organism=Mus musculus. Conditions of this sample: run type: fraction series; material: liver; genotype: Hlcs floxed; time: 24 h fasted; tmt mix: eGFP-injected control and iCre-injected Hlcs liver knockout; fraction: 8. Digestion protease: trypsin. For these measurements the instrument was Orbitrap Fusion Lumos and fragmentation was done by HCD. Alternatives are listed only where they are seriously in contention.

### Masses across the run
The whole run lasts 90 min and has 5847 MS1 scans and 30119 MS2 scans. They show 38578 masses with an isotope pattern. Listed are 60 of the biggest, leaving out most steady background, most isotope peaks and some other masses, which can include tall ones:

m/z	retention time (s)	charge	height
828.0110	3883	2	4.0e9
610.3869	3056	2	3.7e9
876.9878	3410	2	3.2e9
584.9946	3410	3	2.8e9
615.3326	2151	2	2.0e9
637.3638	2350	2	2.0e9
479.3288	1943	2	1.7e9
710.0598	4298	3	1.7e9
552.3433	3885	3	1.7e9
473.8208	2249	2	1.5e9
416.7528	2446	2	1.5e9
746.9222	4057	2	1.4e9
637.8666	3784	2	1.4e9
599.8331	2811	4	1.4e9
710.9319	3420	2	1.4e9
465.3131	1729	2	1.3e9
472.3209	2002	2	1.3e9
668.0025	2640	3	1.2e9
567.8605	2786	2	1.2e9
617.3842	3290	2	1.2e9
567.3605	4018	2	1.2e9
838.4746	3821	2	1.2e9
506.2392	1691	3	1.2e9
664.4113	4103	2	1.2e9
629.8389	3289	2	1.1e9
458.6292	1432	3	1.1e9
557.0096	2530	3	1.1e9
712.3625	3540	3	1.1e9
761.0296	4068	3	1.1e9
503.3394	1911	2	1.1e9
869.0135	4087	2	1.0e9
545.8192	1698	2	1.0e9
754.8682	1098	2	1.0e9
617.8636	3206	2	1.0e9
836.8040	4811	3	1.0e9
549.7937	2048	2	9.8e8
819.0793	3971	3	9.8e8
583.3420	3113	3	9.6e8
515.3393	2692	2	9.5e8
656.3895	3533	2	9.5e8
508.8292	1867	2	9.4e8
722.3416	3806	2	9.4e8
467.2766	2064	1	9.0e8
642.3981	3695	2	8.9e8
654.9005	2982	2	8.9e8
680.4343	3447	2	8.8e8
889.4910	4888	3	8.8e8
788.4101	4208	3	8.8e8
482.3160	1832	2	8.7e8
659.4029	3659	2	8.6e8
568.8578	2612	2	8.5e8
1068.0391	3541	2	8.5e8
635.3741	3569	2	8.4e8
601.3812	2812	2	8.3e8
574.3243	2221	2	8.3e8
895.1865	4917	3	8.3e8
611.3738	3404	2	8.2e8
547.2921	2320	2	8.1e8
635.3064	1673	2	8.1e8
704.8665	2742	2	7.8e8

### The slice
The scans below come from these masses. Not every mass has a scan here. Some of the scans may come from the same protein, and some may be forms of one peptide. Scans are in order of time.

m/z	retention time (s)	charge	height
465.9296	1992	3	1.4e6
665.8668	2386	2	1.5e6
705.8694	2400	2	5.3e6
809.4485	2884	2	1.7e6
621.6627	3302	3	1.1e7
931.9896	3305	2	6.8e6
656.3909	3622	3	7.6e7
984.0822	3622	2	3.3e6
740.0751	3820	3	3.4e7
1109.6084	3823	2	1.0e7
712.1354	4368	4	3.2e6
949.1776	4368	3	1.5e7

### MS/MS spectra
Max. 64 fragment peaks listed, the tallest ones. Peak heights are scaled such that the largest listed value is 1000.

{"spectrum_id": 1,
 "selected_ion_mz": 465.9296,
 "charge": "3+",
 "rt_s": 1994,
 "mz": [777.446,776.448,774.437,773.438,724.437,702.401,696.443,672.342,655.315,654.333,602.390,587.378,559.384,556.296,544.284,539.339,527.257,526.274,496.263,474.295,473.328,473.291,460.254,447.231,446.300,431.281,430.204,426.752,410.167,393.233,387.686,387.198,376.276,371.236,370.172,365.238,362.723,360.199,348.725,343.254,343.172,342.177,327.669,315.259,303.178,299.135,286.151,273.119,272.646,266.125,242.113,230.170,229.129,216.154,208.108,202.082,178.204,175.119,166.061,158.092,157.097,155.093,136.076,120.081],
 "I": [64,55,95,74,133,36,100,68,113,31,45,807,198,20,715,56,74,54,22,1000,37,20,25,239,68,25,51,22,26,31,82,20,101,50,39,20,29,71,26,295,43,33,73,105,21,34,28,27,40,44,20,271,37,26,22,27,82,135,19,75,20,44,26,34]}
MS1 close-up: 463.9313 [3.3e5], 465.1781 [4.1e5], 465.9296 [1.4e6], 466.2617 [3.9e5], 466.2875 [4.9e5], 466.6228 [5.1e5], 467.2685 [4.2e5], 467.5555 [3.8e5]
What each peak is: b2 at 474.295, b3 at 587.378, y6 at 544.284, b1 at 343.254, cleaved tag at 230.170, y5 at 447.231, a3 at 559.384, y1 at 175.119, b4 at 724.437, y7-NH3 at 655.315, a1 at 315.259, a4 at 696.443, y1-NH3 at 158.092, y7-H2O++ at 327.669, y4 at 360.199, a2 at 446.300, y7 at 672.342, y6-H2O at 526.274, y5-NH3 at 430.204, int HQ at 266.125, y4-NH3 at 343.172, y6++ at 272.646, int QPSG at 370.172, y2-NH3 at 229.129, int PSGG at 299.135, y7-H2O at 654.333, b4++ at 362.723, y3-NH3 at 286.151, int SGGA at 273.119, int SGG at 202.082, precursor-NH3+++ at 460.254, b5++ at 426.752, y3 at 303.178, int PSG at 242.113
Possible peptides:
1. [TMT6plex]-IMIHQPSGGAR - near certain, 99%
Source protein: ATP-dependent Clp protease proteolytic subunit, mitochondrial (Clpp, O88696)

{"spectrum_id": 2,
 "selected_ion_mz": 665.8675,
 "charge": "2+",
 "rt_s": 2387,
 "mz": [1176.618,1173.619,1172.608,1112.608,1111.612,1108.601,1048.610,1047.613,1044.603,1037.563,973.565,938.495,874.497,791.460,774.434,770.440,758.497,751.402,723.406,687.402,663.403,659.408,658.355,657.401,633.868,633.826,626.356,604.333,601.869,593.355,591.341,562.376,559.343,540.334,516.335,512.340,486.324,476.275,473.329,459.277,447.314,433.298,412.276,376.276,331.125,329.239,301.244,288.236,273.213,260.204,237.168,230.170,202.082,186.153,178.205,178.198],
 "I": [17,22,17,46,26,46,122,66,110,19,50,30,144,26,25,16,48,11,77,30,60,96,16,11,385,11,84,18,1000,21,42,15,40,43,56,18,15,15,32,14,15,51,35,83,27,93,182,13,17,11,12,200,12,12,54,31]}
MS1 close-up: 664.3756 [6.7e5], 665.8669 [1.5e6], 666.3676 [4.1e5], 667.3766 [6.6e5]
What each peak is: precursor-CH4SO++ at 633.868, cleaved tag at 230.170, a1 at 301.244, b1 at 329.239, y1 at 376.276, a4 at 723.406, y4-CH4SO at 663.403, y3-CH4SO at 516.335, y2 at 433.298, b3-CH4SO at 540.334, b2-CH4SO at 412.276, b4-CH4SO at 687.402, y6-CH4SO at 938.495, y5-CH4SO at 791.460, b3 at 604.333, b2 at 476.275, b4 at 751.402
Possible peptides:
1. [TMT6plex]-VM[Oxidation]QFM[Oxidation]GK[TMT6plex] - very likely, 90%
Source protein: Sulfotransferase 1C2 (Sult1c2, Q9D939)

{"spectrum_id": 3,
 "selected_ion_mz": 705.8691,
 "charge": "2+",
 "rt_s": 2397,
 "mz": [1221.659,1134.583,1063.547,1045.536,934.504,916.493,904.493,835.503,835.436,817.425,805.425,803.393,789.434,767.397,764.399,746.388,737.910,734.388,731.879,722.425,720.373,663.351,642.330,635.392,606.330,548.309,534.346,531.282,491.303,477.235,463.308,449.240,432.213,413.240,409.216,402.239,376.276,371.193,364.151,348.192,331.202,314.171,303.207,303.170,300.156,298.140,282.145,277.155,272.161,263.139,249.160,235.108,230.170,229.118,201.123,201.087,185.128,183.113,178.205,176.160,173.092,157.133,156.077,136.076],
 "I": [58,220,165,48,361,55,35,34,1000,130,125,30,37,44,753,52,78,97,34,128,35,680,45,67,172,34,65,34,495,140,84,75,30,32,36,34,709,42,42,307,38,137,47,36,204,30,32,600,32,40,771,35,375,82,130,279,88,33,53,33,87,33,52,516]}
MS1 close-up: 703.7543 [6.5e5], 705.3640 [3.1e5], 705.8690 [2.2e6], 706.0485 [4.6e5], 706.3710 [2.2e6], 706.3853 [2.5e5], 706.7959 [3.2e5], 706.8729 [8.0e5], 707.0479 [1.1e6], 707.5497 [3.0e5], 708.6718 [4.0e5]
What each peak is: y6 at 835.436, a2 at 249.160, y5 at 764.399, y1 at 376.276, y4 at 663.351, b2 at 277.155, imm Y at 136.076, y2 at 491.303, cleaved tag at 230.170, y7 at 934.504, b3 at 348.192, int AE at 201.087, y9 at 1134.583, int AEV at 300.156, y3 at 606.330, y8 at 1063.547, b4 at 477.235, int LAE at 314.171, int EV-CO at 201.123, y6-H2O at 817.425, int LA at 185.128, int AT at 173.092, int EV at 229.118, a4 at 449.240, y7-H2O at 916.493, y5-H2O at 746.388, y8-H2O at 1045.536, int AEVA at 371.193, y6-H2O++ at 409.216, int LA-CO at 157.133, int VAT at 272.161, int LAEV at 413.240, int AEV-H2O at 282.145
Possible peptides:
1. YLAEVATGDDK[TMT6plex] - near certain, 99%
Source protein: 14-3-3 protein sigma (Sfn, O70456)

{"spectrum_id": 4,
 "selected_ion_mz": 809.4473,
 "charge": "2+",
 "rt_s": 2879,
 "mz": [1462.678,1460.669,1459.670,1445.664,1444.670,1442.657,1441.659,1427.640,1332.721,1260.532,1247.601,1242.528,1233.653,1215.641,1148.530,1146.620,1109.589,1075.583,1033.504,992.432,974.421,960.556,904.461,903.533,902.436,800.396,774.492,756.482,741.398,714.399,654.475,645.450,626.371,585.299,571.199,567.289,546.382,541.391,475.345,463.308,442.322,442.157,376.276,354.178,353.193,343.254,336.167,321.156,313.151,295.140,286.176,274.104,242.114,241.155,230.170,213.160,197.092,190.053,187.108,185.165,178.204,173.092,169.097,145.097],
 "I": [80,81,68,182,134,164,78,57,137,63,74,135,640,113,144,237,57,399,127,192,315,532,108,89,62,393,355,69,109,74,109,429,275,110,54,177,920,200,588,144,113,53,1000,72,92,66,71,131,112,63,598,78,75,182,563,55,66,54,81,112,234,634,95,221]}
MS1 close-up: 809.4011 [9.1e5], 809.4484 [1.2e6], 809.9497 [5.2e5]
What each peak is: y1 at 376.276, y3 at 546.382, y10 at 1233.653, b2 at 173.092, b3 at 286.176, y2 at 475.345, cleaved tag at 230.170, y7 at 960.556, y4 at 645.450, y8 at 1075.583, y5 at 774.492, y9 at 1146.620, a2 at 145.097, y11 at 1332.721, y10-H2O at 1215.641, int LV-CO at 185.165, int VS-H2O at 169.097, y6 at 903.533, int VS at 187.108, int SAD at 274.104, y12-H2O++ at 714.399, y5-H2O at 756.482, int LV at 213.160
Possible peptides:
1. TALVSADGEEVAVK[TMT6plex] - near certain, 99%
Source protein: Lamin-B2 (Lmnb2, P21619)

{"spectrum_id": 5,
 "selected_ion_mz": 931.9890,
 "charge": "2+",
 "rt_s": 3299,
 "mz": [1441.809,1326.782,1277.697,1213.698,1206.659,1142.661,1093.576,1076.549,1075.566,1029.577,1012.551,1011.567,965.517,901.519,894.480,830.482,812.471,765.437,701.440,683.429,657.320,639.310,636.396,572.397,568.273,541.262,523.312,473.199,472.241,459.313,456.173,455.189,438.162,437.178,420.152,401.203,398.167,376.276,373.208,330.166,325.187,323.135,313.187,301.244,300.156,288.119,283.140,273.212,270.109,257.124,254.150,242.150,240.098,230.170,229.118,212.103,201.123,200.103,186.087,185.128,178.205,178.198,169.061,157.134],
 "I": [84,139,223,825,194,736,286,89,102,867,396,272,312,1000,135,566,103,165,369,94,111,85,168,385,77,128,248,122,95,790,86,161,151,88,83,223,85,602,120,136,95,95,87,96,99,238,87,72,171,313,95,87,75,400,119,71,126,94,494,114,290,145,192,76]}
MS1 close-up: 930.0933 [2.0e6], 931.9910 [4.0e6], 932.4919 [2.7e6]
What each peak is: y6-CH4SO at 901.519, y7-CH4SO at 1029.577, y9-CH4SO at 1213.698, y2-CH4SO at 459.313, y8-CH4SO at 1142.661, y1 at 376.276, y5-CH4SO at 830.482, b2 at 186.087, cleaved tag at 230.170, y3-CH4SO at 572.397, y4-CH4SO at 701.440, b3 at 257.124, y6 at 965.517, y7 at 1093.576, y2 at 523.312, int ATD at 288.119, y9 at 1277.697, int ATDI at 401.203, y8 at 1206.659, b2-NH3 at 169.061, int ATD-H2O at 270.109, y3 at 636.396, y4 at 765.437, b5-H2O at 455.189, y10-CH4SO at 1326.782, int TDI at 330.166, y5 at 894.480, b5 at 473.199, b7 at 657.320, y7-H2O at 1075.566, int DIA at 300.156, y7-NH3 at 1076.549, int AIQ at 313.187, b5-NH3 at 456.173, b7-H2O at 639.310, y11-CH4SO at 1441.809, b6-H2O at 568.273, b3-NH3 at 240.098
Possible peptides:
1. GQATDIAIQAEEIM[Oxidation]K[TMT6plex] - near certain, 99%
Source protein: ATP-dependent Clp protease proteolytic subunit, mitochondrial (Clpp, O88696)

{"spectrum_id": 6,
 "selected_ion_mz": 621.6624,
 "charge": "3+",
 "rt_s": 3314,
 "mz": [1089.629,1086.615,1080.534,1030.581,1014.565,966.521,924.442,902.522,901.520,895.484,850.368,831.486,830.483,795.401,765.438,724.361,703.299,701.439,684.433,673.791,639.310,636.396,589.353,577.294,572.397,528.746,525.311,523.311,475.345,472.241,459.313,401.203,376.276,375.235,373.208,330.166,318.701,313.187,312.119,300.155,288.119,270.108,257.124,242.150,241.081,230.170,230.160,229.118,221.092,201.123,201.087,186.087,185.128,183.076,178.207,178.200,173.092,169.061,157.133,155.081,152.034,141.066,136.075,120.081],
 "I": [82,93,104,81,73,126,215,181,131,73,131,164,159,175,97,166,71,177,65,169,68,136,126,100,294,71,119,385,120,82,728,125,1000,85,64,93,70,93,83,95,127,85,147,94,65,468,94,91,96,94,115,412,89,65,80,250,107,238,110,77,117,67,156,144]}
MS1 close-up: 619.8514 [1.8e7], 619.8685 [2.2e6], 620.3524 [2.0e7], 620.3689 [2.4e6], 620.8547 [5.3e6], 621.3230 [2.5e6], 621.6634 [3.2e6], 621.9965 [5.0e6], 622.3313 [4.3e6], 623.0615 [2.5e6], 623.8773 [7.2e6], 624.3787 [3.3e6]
The same neutral mass as scan 5, in a different charge state and at about the same time. Shared peaks include scan 5's b2, b3, y1, y2, y3 and y4.
What each peak is: y1 at 376.276, y2-CH4SO at 459.313, cleaved tag at 230.170, b2 at 186.087, y2 at 523.311, y3-CH4SO at 572.397, b2-NH3 at 169.061, y4-CH4SO at 701.439, y5-CH4SO 13C at 831.486, y5-CH4SO at 830.483, b3 at 257.124, y3 at 636.396, y6-CH4SO at 901.520, int ATD at 288.119, int ATDI at 401.203, b11-H2O at 1080.534, y4 at 765.438, int DIA at 300.155, int AIQ at 313.187, int TDI at 330.166, int ATD-H2O at 270.108, y3++ at 318.701, b7-H2O at 639.310
Possible peptides:
1. GQATDIAIQAEEIM[Oxidation]K[TMT6plex] - very likely, 85%
Source protein: ATP-dependent Clp protease proteolytic subunit, mitochondrial (Clpp, O88696)

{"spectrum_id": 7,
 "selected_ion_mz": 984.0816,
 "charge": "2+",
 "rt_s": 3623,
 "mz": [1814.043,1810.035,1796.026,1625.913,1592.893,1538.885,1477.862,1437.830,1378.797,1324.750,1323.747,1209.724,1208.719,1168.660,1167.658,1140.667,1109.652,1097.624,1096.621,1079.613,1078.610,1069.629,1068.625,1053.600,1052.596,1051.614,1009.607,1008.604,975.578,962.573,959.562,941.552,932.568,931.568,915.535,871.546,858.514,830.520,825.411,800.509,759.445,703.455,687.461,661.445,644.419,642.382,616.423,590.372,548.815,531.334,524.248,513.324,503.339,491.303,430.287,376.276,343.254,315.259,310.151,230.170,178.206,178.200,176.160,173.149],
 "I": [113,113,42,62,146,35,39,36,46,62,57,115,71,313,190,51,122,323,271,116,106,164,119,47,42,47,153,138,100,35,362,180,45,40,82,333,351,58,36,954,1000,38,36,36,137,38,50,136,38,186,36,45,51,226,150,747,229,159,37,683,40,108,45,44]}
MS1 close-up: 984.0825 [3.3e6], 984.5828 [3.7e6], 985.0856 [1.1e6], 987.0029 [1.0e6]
What each peak is: b5 at 759.445, y5 at 800.509, y1 at 376.276, cleaved tag at 230.170, b7 at 959.562, b6 at 858.514, y6 at 871.546, b8 13C at 1097.624, b8 at 1096.621, b1 at 343.254, y2 at 491.303, b9 at 1167.658, b3 at 531.334, b7-H2O at 941.552, a1 at 315.259, y7 13C at 1009.607, b2 at 430.287, y7 at 1008.604, b4 at 644.419, y3 at 590.372, y8 at 1109.652, a8 at 1068.625, b8-H2O 13C at 1079.613, b8-H2O at 1078.610, precursor-NH3++ at 975.578, y9 at 1208.719, y10 13C at 1324.750, a6 at 830.520, y10 at 1323.747, a3 at 503.339, a4 at 616.423, b3-H2O at 513.324, a7 13C at 932.568, a7 at 931.568, y4 at 703.455, b8++ at 548.815, int THA at 310.151
Possible peptides:
1. [TMT6plex]-LSTLDVTHAPLVDK[TMT6plex] - near certain, 99%
Source protein: Glycine N-acyltransferase-like protein (Gm4952, Q5FW57)

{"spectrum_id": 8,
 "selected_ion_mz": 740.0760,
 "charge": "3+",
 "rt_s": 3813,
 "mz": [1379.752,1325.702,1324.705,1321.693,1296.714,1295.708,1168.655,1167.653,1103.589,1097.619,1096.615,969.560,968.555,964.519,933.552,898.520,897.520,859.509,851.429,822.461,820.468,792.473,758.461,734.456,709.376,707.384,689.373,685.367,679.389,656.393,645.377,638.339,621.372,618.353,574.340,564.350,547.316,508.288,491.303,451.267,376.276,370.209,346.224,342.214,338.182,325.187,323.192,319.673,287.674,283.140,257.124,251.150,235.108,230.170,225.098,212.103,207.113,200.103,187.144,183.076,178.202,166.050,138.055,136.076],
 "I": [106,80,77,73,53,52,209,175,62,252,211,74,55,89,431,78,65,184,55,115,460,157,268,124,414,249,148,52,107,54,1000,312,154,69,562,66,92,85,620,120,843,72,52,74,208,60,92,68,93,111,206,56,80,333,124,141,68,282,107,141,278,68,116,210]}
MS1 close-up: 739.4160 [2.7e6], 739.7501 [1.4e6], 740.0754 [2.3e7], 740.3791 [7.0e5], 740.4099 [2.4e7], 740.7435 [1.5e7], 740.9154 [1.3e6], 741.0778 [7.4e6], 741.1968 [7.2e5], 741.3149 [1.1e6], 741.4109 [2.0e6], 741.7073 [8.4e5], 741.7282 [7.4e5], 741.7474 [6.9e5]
What each peak is: y4-CH4SO at 645.377, y1 at 376.276, y2 at 491.303, y3-CH4SO at 574.340, b8 at 820.468, b9 at 933.552, y4 at 709.376, cleaved tag at 230.170, y3 at 638.339, b2 at 200.103, y5-CH4SO at 758.461, b10 13C at 1097.619, b7 at 707.384, b10 at 1096.615, imm Y at 136.076, b11 13C at 1168.655, int ISH at 338.182, b3 at 257.124, y6-CH4SO at 859.509, b11 at 1167.653, a8 at 792.473, b7-H2O at 689.373, b2-NH3 at 183.076, int SH at 225.098, int LISH at 451.267, y5 at 822.461, a7 at 679.389, y3-CH4SO++ at 287.674, int YA at 235.108, a4 at 342.214, b4 at 370.209, int YA-CO at 207.113, y3++ at 319.673, int HI at 251.150, b12 13C at 1296.714, b12 at 1295.708
Possible peptides:
1. AQGLISHIIYAQTLAM[Oxidation]DK[TMT6plex] - near certain, 99%
Source protein: Glycine N-acyltransferase-like protein (Gm4952, Q5FW57)

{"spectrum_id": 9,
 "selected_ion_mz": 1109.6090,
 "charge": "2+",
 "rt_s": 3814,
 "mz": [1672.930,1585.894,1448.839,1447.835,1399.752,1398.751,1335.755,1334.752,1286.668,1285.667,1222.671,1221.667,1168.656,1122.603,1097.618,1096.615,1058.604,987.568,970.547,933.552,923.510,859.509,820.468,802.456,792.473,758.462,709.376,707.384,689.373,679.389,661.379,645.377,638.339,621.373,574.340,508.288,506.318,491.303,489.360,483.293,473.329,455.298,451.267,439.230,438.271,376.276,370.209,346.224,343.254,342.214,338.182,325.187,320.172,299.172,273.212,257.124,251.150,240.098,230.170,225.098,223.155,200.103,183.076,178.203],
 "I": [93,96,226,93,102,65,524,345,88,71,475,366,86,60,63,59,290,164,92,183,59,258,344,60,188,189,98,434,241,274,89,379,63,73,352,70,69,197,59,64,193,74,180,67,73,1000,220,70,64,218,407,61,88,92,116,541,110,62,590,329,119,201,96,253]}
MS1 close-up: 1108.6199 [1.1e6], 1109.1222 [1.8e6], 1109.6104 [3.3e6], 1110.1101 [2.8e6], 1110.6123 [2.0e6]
Same neutral mass as scan 8, at another charge and at about the same time. The peaks in common include scan 8's b7, b8, b9, b10, y1, y2, y3 and y4.
What each peak is: y1 at 376.276, cleaved tag at 230.170, b3 at 257.124, y10-CH4SO 13C at 1335.755, y9-CH4SO 13C at 1222.671, b7 at 707.384, int ISH at 338.182, y4-CH4SO at 645.377, y9-CH4SO at 1221.667, y3-CH4SO at 574.340, y10-CH4SO at 1334.752, b8 at 820.468, y8-CH4SO at 1058.604, a7 at 679.389, y6-CH4SO at 859.509, b7-H2O at 689.373, b4 at 370.209, a4 at 342.214, b2 at 200.103, y2 at 491.303, y5-CH4SO at 758.462, a8 at 792.473, b9 at 933.552, int LISH at 451.267, y7-CH4SO at 987.568, y10 13C at 1399.752, y4 at 709.376, b2-NH3 at 183.076, y11-CH4SO at 1447.835, int QGL at 299.172, y9 13C at 1286.668, int ISH-H2O at 320.172, a5 at 455.298, y9 at 1285.667, y10 at 1398.751, b5 at 483.293, b10 13C at 1097.618, y3 at 638.339, b3-NH3 at 240.098, y8 at 1122.603, b8-H2O at 802.456, y6 at 923.510, b10 at 1096.615
Possible peptides:
1. AQGLISHIIYAQTLAM[Oxidation]DK[TMT6plex] - near certain, 99%
Source protein: Glycine N-acyltransferase-like protein (Gm4952, Q5FW57)

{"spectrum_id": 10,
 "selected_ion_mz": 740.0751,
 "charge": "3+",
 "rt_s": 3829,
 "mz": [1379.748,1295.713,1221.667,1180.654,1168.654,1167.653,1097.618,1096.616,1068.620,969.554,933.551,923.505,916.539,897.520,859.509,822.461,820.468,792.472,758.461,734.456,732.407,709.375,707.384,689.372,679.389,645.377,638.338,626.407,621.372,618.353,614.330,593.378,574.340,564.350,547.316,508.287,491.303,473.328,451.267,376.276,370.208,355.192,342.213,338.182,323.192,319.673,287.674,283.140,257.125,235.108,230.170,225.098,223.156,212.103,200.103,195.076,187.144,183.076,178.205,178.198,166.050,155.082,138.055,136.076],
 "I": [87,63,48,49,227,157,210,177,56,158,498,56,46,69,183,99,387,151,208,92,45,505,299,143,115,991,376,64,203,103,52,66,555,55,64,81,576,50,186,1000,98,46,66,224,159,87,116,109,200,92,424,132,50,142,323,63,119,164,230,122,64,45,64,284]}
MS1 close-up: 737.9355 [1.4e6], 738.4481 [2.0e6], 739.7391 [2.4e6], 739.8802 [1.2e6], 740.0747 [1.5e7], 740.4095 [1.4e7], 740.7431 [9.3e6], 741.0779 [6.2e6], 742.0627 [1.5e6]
Same neutral mass as scan 9, at another charge and at about the same time. Recurring here: scan 9's b8, b9, b10, y1, y2, y3, y4 and y6.
What each peak is: y1 at 376.276, y4-CH4SO at 645.377, y2 at 491.303, y3-CH4SO at 574.340, y4 at 709.375, b9 at 933.551, cleaved tag at 230.170, b8 at 820.468, y3 at 638.338, b2 at 200.103, b7 at 707.384, imm Y at 136.076, int ISH at 338.182, b10 13C at 1097.618, y5-CH4SO at 758.461, b3 at 257.125, int LISH at 451.267, y6-CH4SO at 859.509, b10 at 1096.616, b2-NH3 at 183.076, y4-CH4SO++ at 323.192, b11 at 1167.653, a8 at 792.472, b7-H2O at 689.372, int SH at 225.098, y3-CH4SO++ at 287.674, a7 at 679.389, y5 at 822.461, b4 at 370.208, int YA at 235.108, y3++ at 319.673, a4 at 342.213, b12 at 1295.713, a10 at 1068.620, y6 at 923.505, y9-CH4SO at 1221.667, y4++ at 355.192
Possible peptides:
1. AQGLISHIIYAQTLAM[Oxidation]DK[TMT6plex] - near certain, 99%
Source protein: Glycine N-acyltransferase-like protein (Gm4952, Q5FW57)

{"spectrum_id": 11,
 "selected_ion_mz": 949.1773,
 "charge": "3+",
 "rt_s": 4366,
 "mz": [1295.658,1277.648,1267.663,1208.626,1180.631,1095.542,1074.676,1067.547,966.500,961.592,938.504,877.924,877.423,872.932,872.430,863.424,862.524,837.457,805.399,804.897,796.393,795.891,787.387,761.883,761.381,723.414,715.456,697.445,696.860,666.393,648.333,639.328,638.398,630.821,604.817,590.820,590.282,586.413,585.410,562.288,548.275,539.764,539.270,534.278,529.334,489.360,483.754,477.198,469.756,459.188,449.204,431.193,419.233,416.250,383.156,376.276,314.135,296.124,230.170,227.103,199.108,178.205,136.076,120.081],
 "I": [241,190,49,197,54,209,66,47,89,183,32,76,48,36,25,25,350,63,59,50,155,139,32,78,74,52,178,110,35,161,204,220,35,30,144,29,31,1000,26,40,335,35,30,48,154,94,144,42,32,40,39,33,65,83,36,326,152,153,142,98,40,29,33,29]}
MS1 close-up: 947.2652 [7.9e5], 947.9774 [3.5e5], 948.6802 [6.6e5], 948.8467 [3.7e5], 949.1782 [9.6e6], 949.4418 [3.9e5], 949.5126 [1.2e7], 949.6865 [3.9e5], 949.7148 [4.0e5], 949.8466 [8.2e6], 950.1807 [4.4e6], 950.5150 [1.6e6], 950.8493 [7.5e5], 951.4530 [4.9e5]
What each peak is: y3 at 586.413, y5 at 862.524, b7++ at 548.275, y1 at 376.276, b9 at 1295.658, b9-H2O++ at 639.328, b7 at 1095.542, b9++ at 648.333, b8 at 1208.626, b9-H2O at 1277.648, y6 at 961.592, y4 at 715.456, b3 at 666.393, b12-H2O++ 13C at 796.393, b2 at 529.334, int SPE-H2O at 296.124, int SPE at 314.135, b8++ at 604.817, b6++ at 483.754, cleaved tag at 230.170, b12-H2O++ at 795.891, y4-H2O at 697.445, int PE at 227.103, y2 at 489.360, b6 at 966.500, b1 at 416.250, b11++ 13C at 761.883, b13-H2O++ 13C at 877.924, b11++ at 761.381, y7 at 1074.676, b5++ at 419.233, b5 at 837.457, b12++ 13C at 805.399, a8 at 1180.631, b4 at 723.414, b12++ at 804.897, a9 at 1267.663, b13-H2O++ at 877.423, a7 at 1067.547, int PESY at 477.198, int PE-CO at 199.108, b10++ at 696.860, b7-NH3++ at 539.764, a3 at 638.398, imm Y at 136.076, a6 at 938.504, int PESYL at 590.282, b7-H2O++ at 539.270, imm F at 120.081
Possible peptides:
1. [TMT6plex]-WLHGNEELSPESYLVFEPLK[TMT6plex] - near certain, 99%
Source protein: Ig-like domain-containing protein (Q9DCD9)

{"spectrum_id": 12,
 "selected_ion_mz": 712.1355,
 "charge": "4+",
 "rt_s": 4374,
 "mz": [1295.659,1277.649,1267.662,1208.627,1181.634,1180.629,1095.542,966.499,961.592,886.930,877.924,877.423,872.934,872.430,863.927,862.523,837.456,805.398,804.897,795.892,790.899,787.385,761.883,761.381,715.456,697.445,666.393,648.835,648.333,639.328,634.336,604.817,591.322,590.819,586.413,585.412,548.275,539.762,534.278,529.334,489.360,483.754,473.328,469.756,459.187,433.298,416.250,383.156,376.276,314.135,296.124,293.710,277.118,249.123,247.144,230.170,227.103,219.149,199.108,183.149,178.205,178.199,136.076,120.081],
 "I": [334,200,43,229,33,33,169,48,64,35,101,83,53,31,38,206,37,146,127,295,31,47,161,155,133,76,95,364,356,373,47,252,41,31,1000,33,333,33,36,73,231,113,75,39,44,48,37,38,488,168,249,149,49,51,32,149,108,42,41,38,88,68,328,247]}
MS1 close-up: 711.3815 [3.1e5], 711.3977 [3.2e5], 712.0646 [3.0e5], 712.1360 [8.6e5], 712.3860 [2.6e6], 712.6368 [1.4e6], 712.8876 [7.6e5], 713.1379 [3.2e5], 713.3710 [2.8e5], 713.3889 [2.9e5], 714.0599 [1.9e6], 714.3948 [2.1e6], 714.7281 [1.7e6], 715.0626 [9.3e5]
Same neutral mass as scan 11, in a different charge state and at about the same time. Recurring here: that scan's b11++, b12++, y1, y2, y3, y4, y5 and y6.
What each peak is: y3 at 586.413, y1 at 376.276, b9-H2O++ at 639.328, b9++ 13C at 648.835, b9++ at 648.333, b9 at 1295.659, b7++ at 548.275, imm Y at 136.076, b12-H2O++ at 795.892, b8++ at 604.817, int SPE-H2O at 296.124, imm F at 120.081, y2 at 489.360, b8 at 1208.627, y5 at 862.523, b9-H2O at 1277.649, b7 at 1095.542, int SPE at 314.135, b11++ 13C at 761.883, b11++ at 761.381, cleaved tag at 230.170, y3++ at 293.710, b12++ 13C at 805.398, y4 at 715.456, b12++ at 804.897, b6++ at 483.754, int PE at 227.103, b13-H2O++ 13C at 877.924, b3 at 666.393, b13-H2O++ at 877.423, y4-H2O at 697.445, b2 at 529.334, y6 at 961.592, int FE-CO at 249.123, int FE at 277.118, b6 at 966.499, a9 at 1267.662, int VF-CO at 219.149, int PE-CO at 199.108, b5 at 837.456, b1 at 416.250, a8 13C at 1181.634, a8 at 1180.629, b7-NH3++ at 539.762, int VF at 247.144
Possible peptides:
1. [TMT6plex]-WLHGNEELSPESYLVFEPLK[TMT6plex] - near certain, 99%
Source protein: Ig-like domain-containing protein (Q9DCD9)

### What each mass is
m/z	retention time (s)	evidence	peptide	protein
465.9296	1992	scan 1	[TMT6plex]-IMIHQPSGGAR	Clpp
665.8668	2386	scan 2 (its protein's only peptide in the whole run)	[TMT6plex]-VM[Oxidation]QFM[Oxidation]GK[TMT6plex]	Sult1c2 (rests on one peptide)
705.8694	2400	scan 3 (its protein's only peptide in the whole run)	YLAEVATGDDK[TMT6plex]	Sfn (rests on one peptide)
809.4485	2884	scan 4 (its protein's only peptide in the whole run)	TALVSADGEEVAVK[TMT6plex]	Lmnb2 (rests on one peptide)
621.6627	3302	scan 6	GQATDIAIQAEEIM[Oxidation]K[TMT6plex]	Clpp
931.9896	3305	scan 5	GQATDIAIQAEEIM[Oxidation]K[TMT6plex]	Clpp
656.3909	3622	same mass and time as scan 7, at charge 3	[TMT6plex]-LSTLDVTHAPLVDK[TMT6plex]	Gm4952
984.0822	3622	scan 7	[TMT6plex]-LSTLDVTHAPLVDK[TMT6plex]	Gm4952
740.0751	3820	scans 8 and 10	AQGLISHIIYAQTLAM[Oxidation]DK[TMT6plex]	Gm4952
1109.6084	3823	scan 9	AQGLISHIIYAQTLAM[Oxidation]DK[TMT6plex]	Gm4952
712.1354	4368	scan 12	[TMT6plex]-WLHGNEELSPESYLVFEPLK[TMT6plex]	Ig-like domain-containing protein (Q9DCD9)
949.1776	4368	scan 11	[TMT6plex]-WLHGNEELSPESYLVFEPLK[TMT6plex]	Ig-like domain-containing protein (Q9DCD9)

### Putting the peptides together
- Scans 1, 5 and 6: 2 peptides of ATP-dependent Clp protease proteolytic subunit, mitochondrial (Clpp, O88696). These scans cover residues 171-196 of its 272 residues.
- Scans 7, 8, 9 and 10: 2 peptides of Glycine N-acyltransferase-like protein (Gm4952, Q5FW57). These scans cover residues 170-183 and 239-256 of its 296 residues.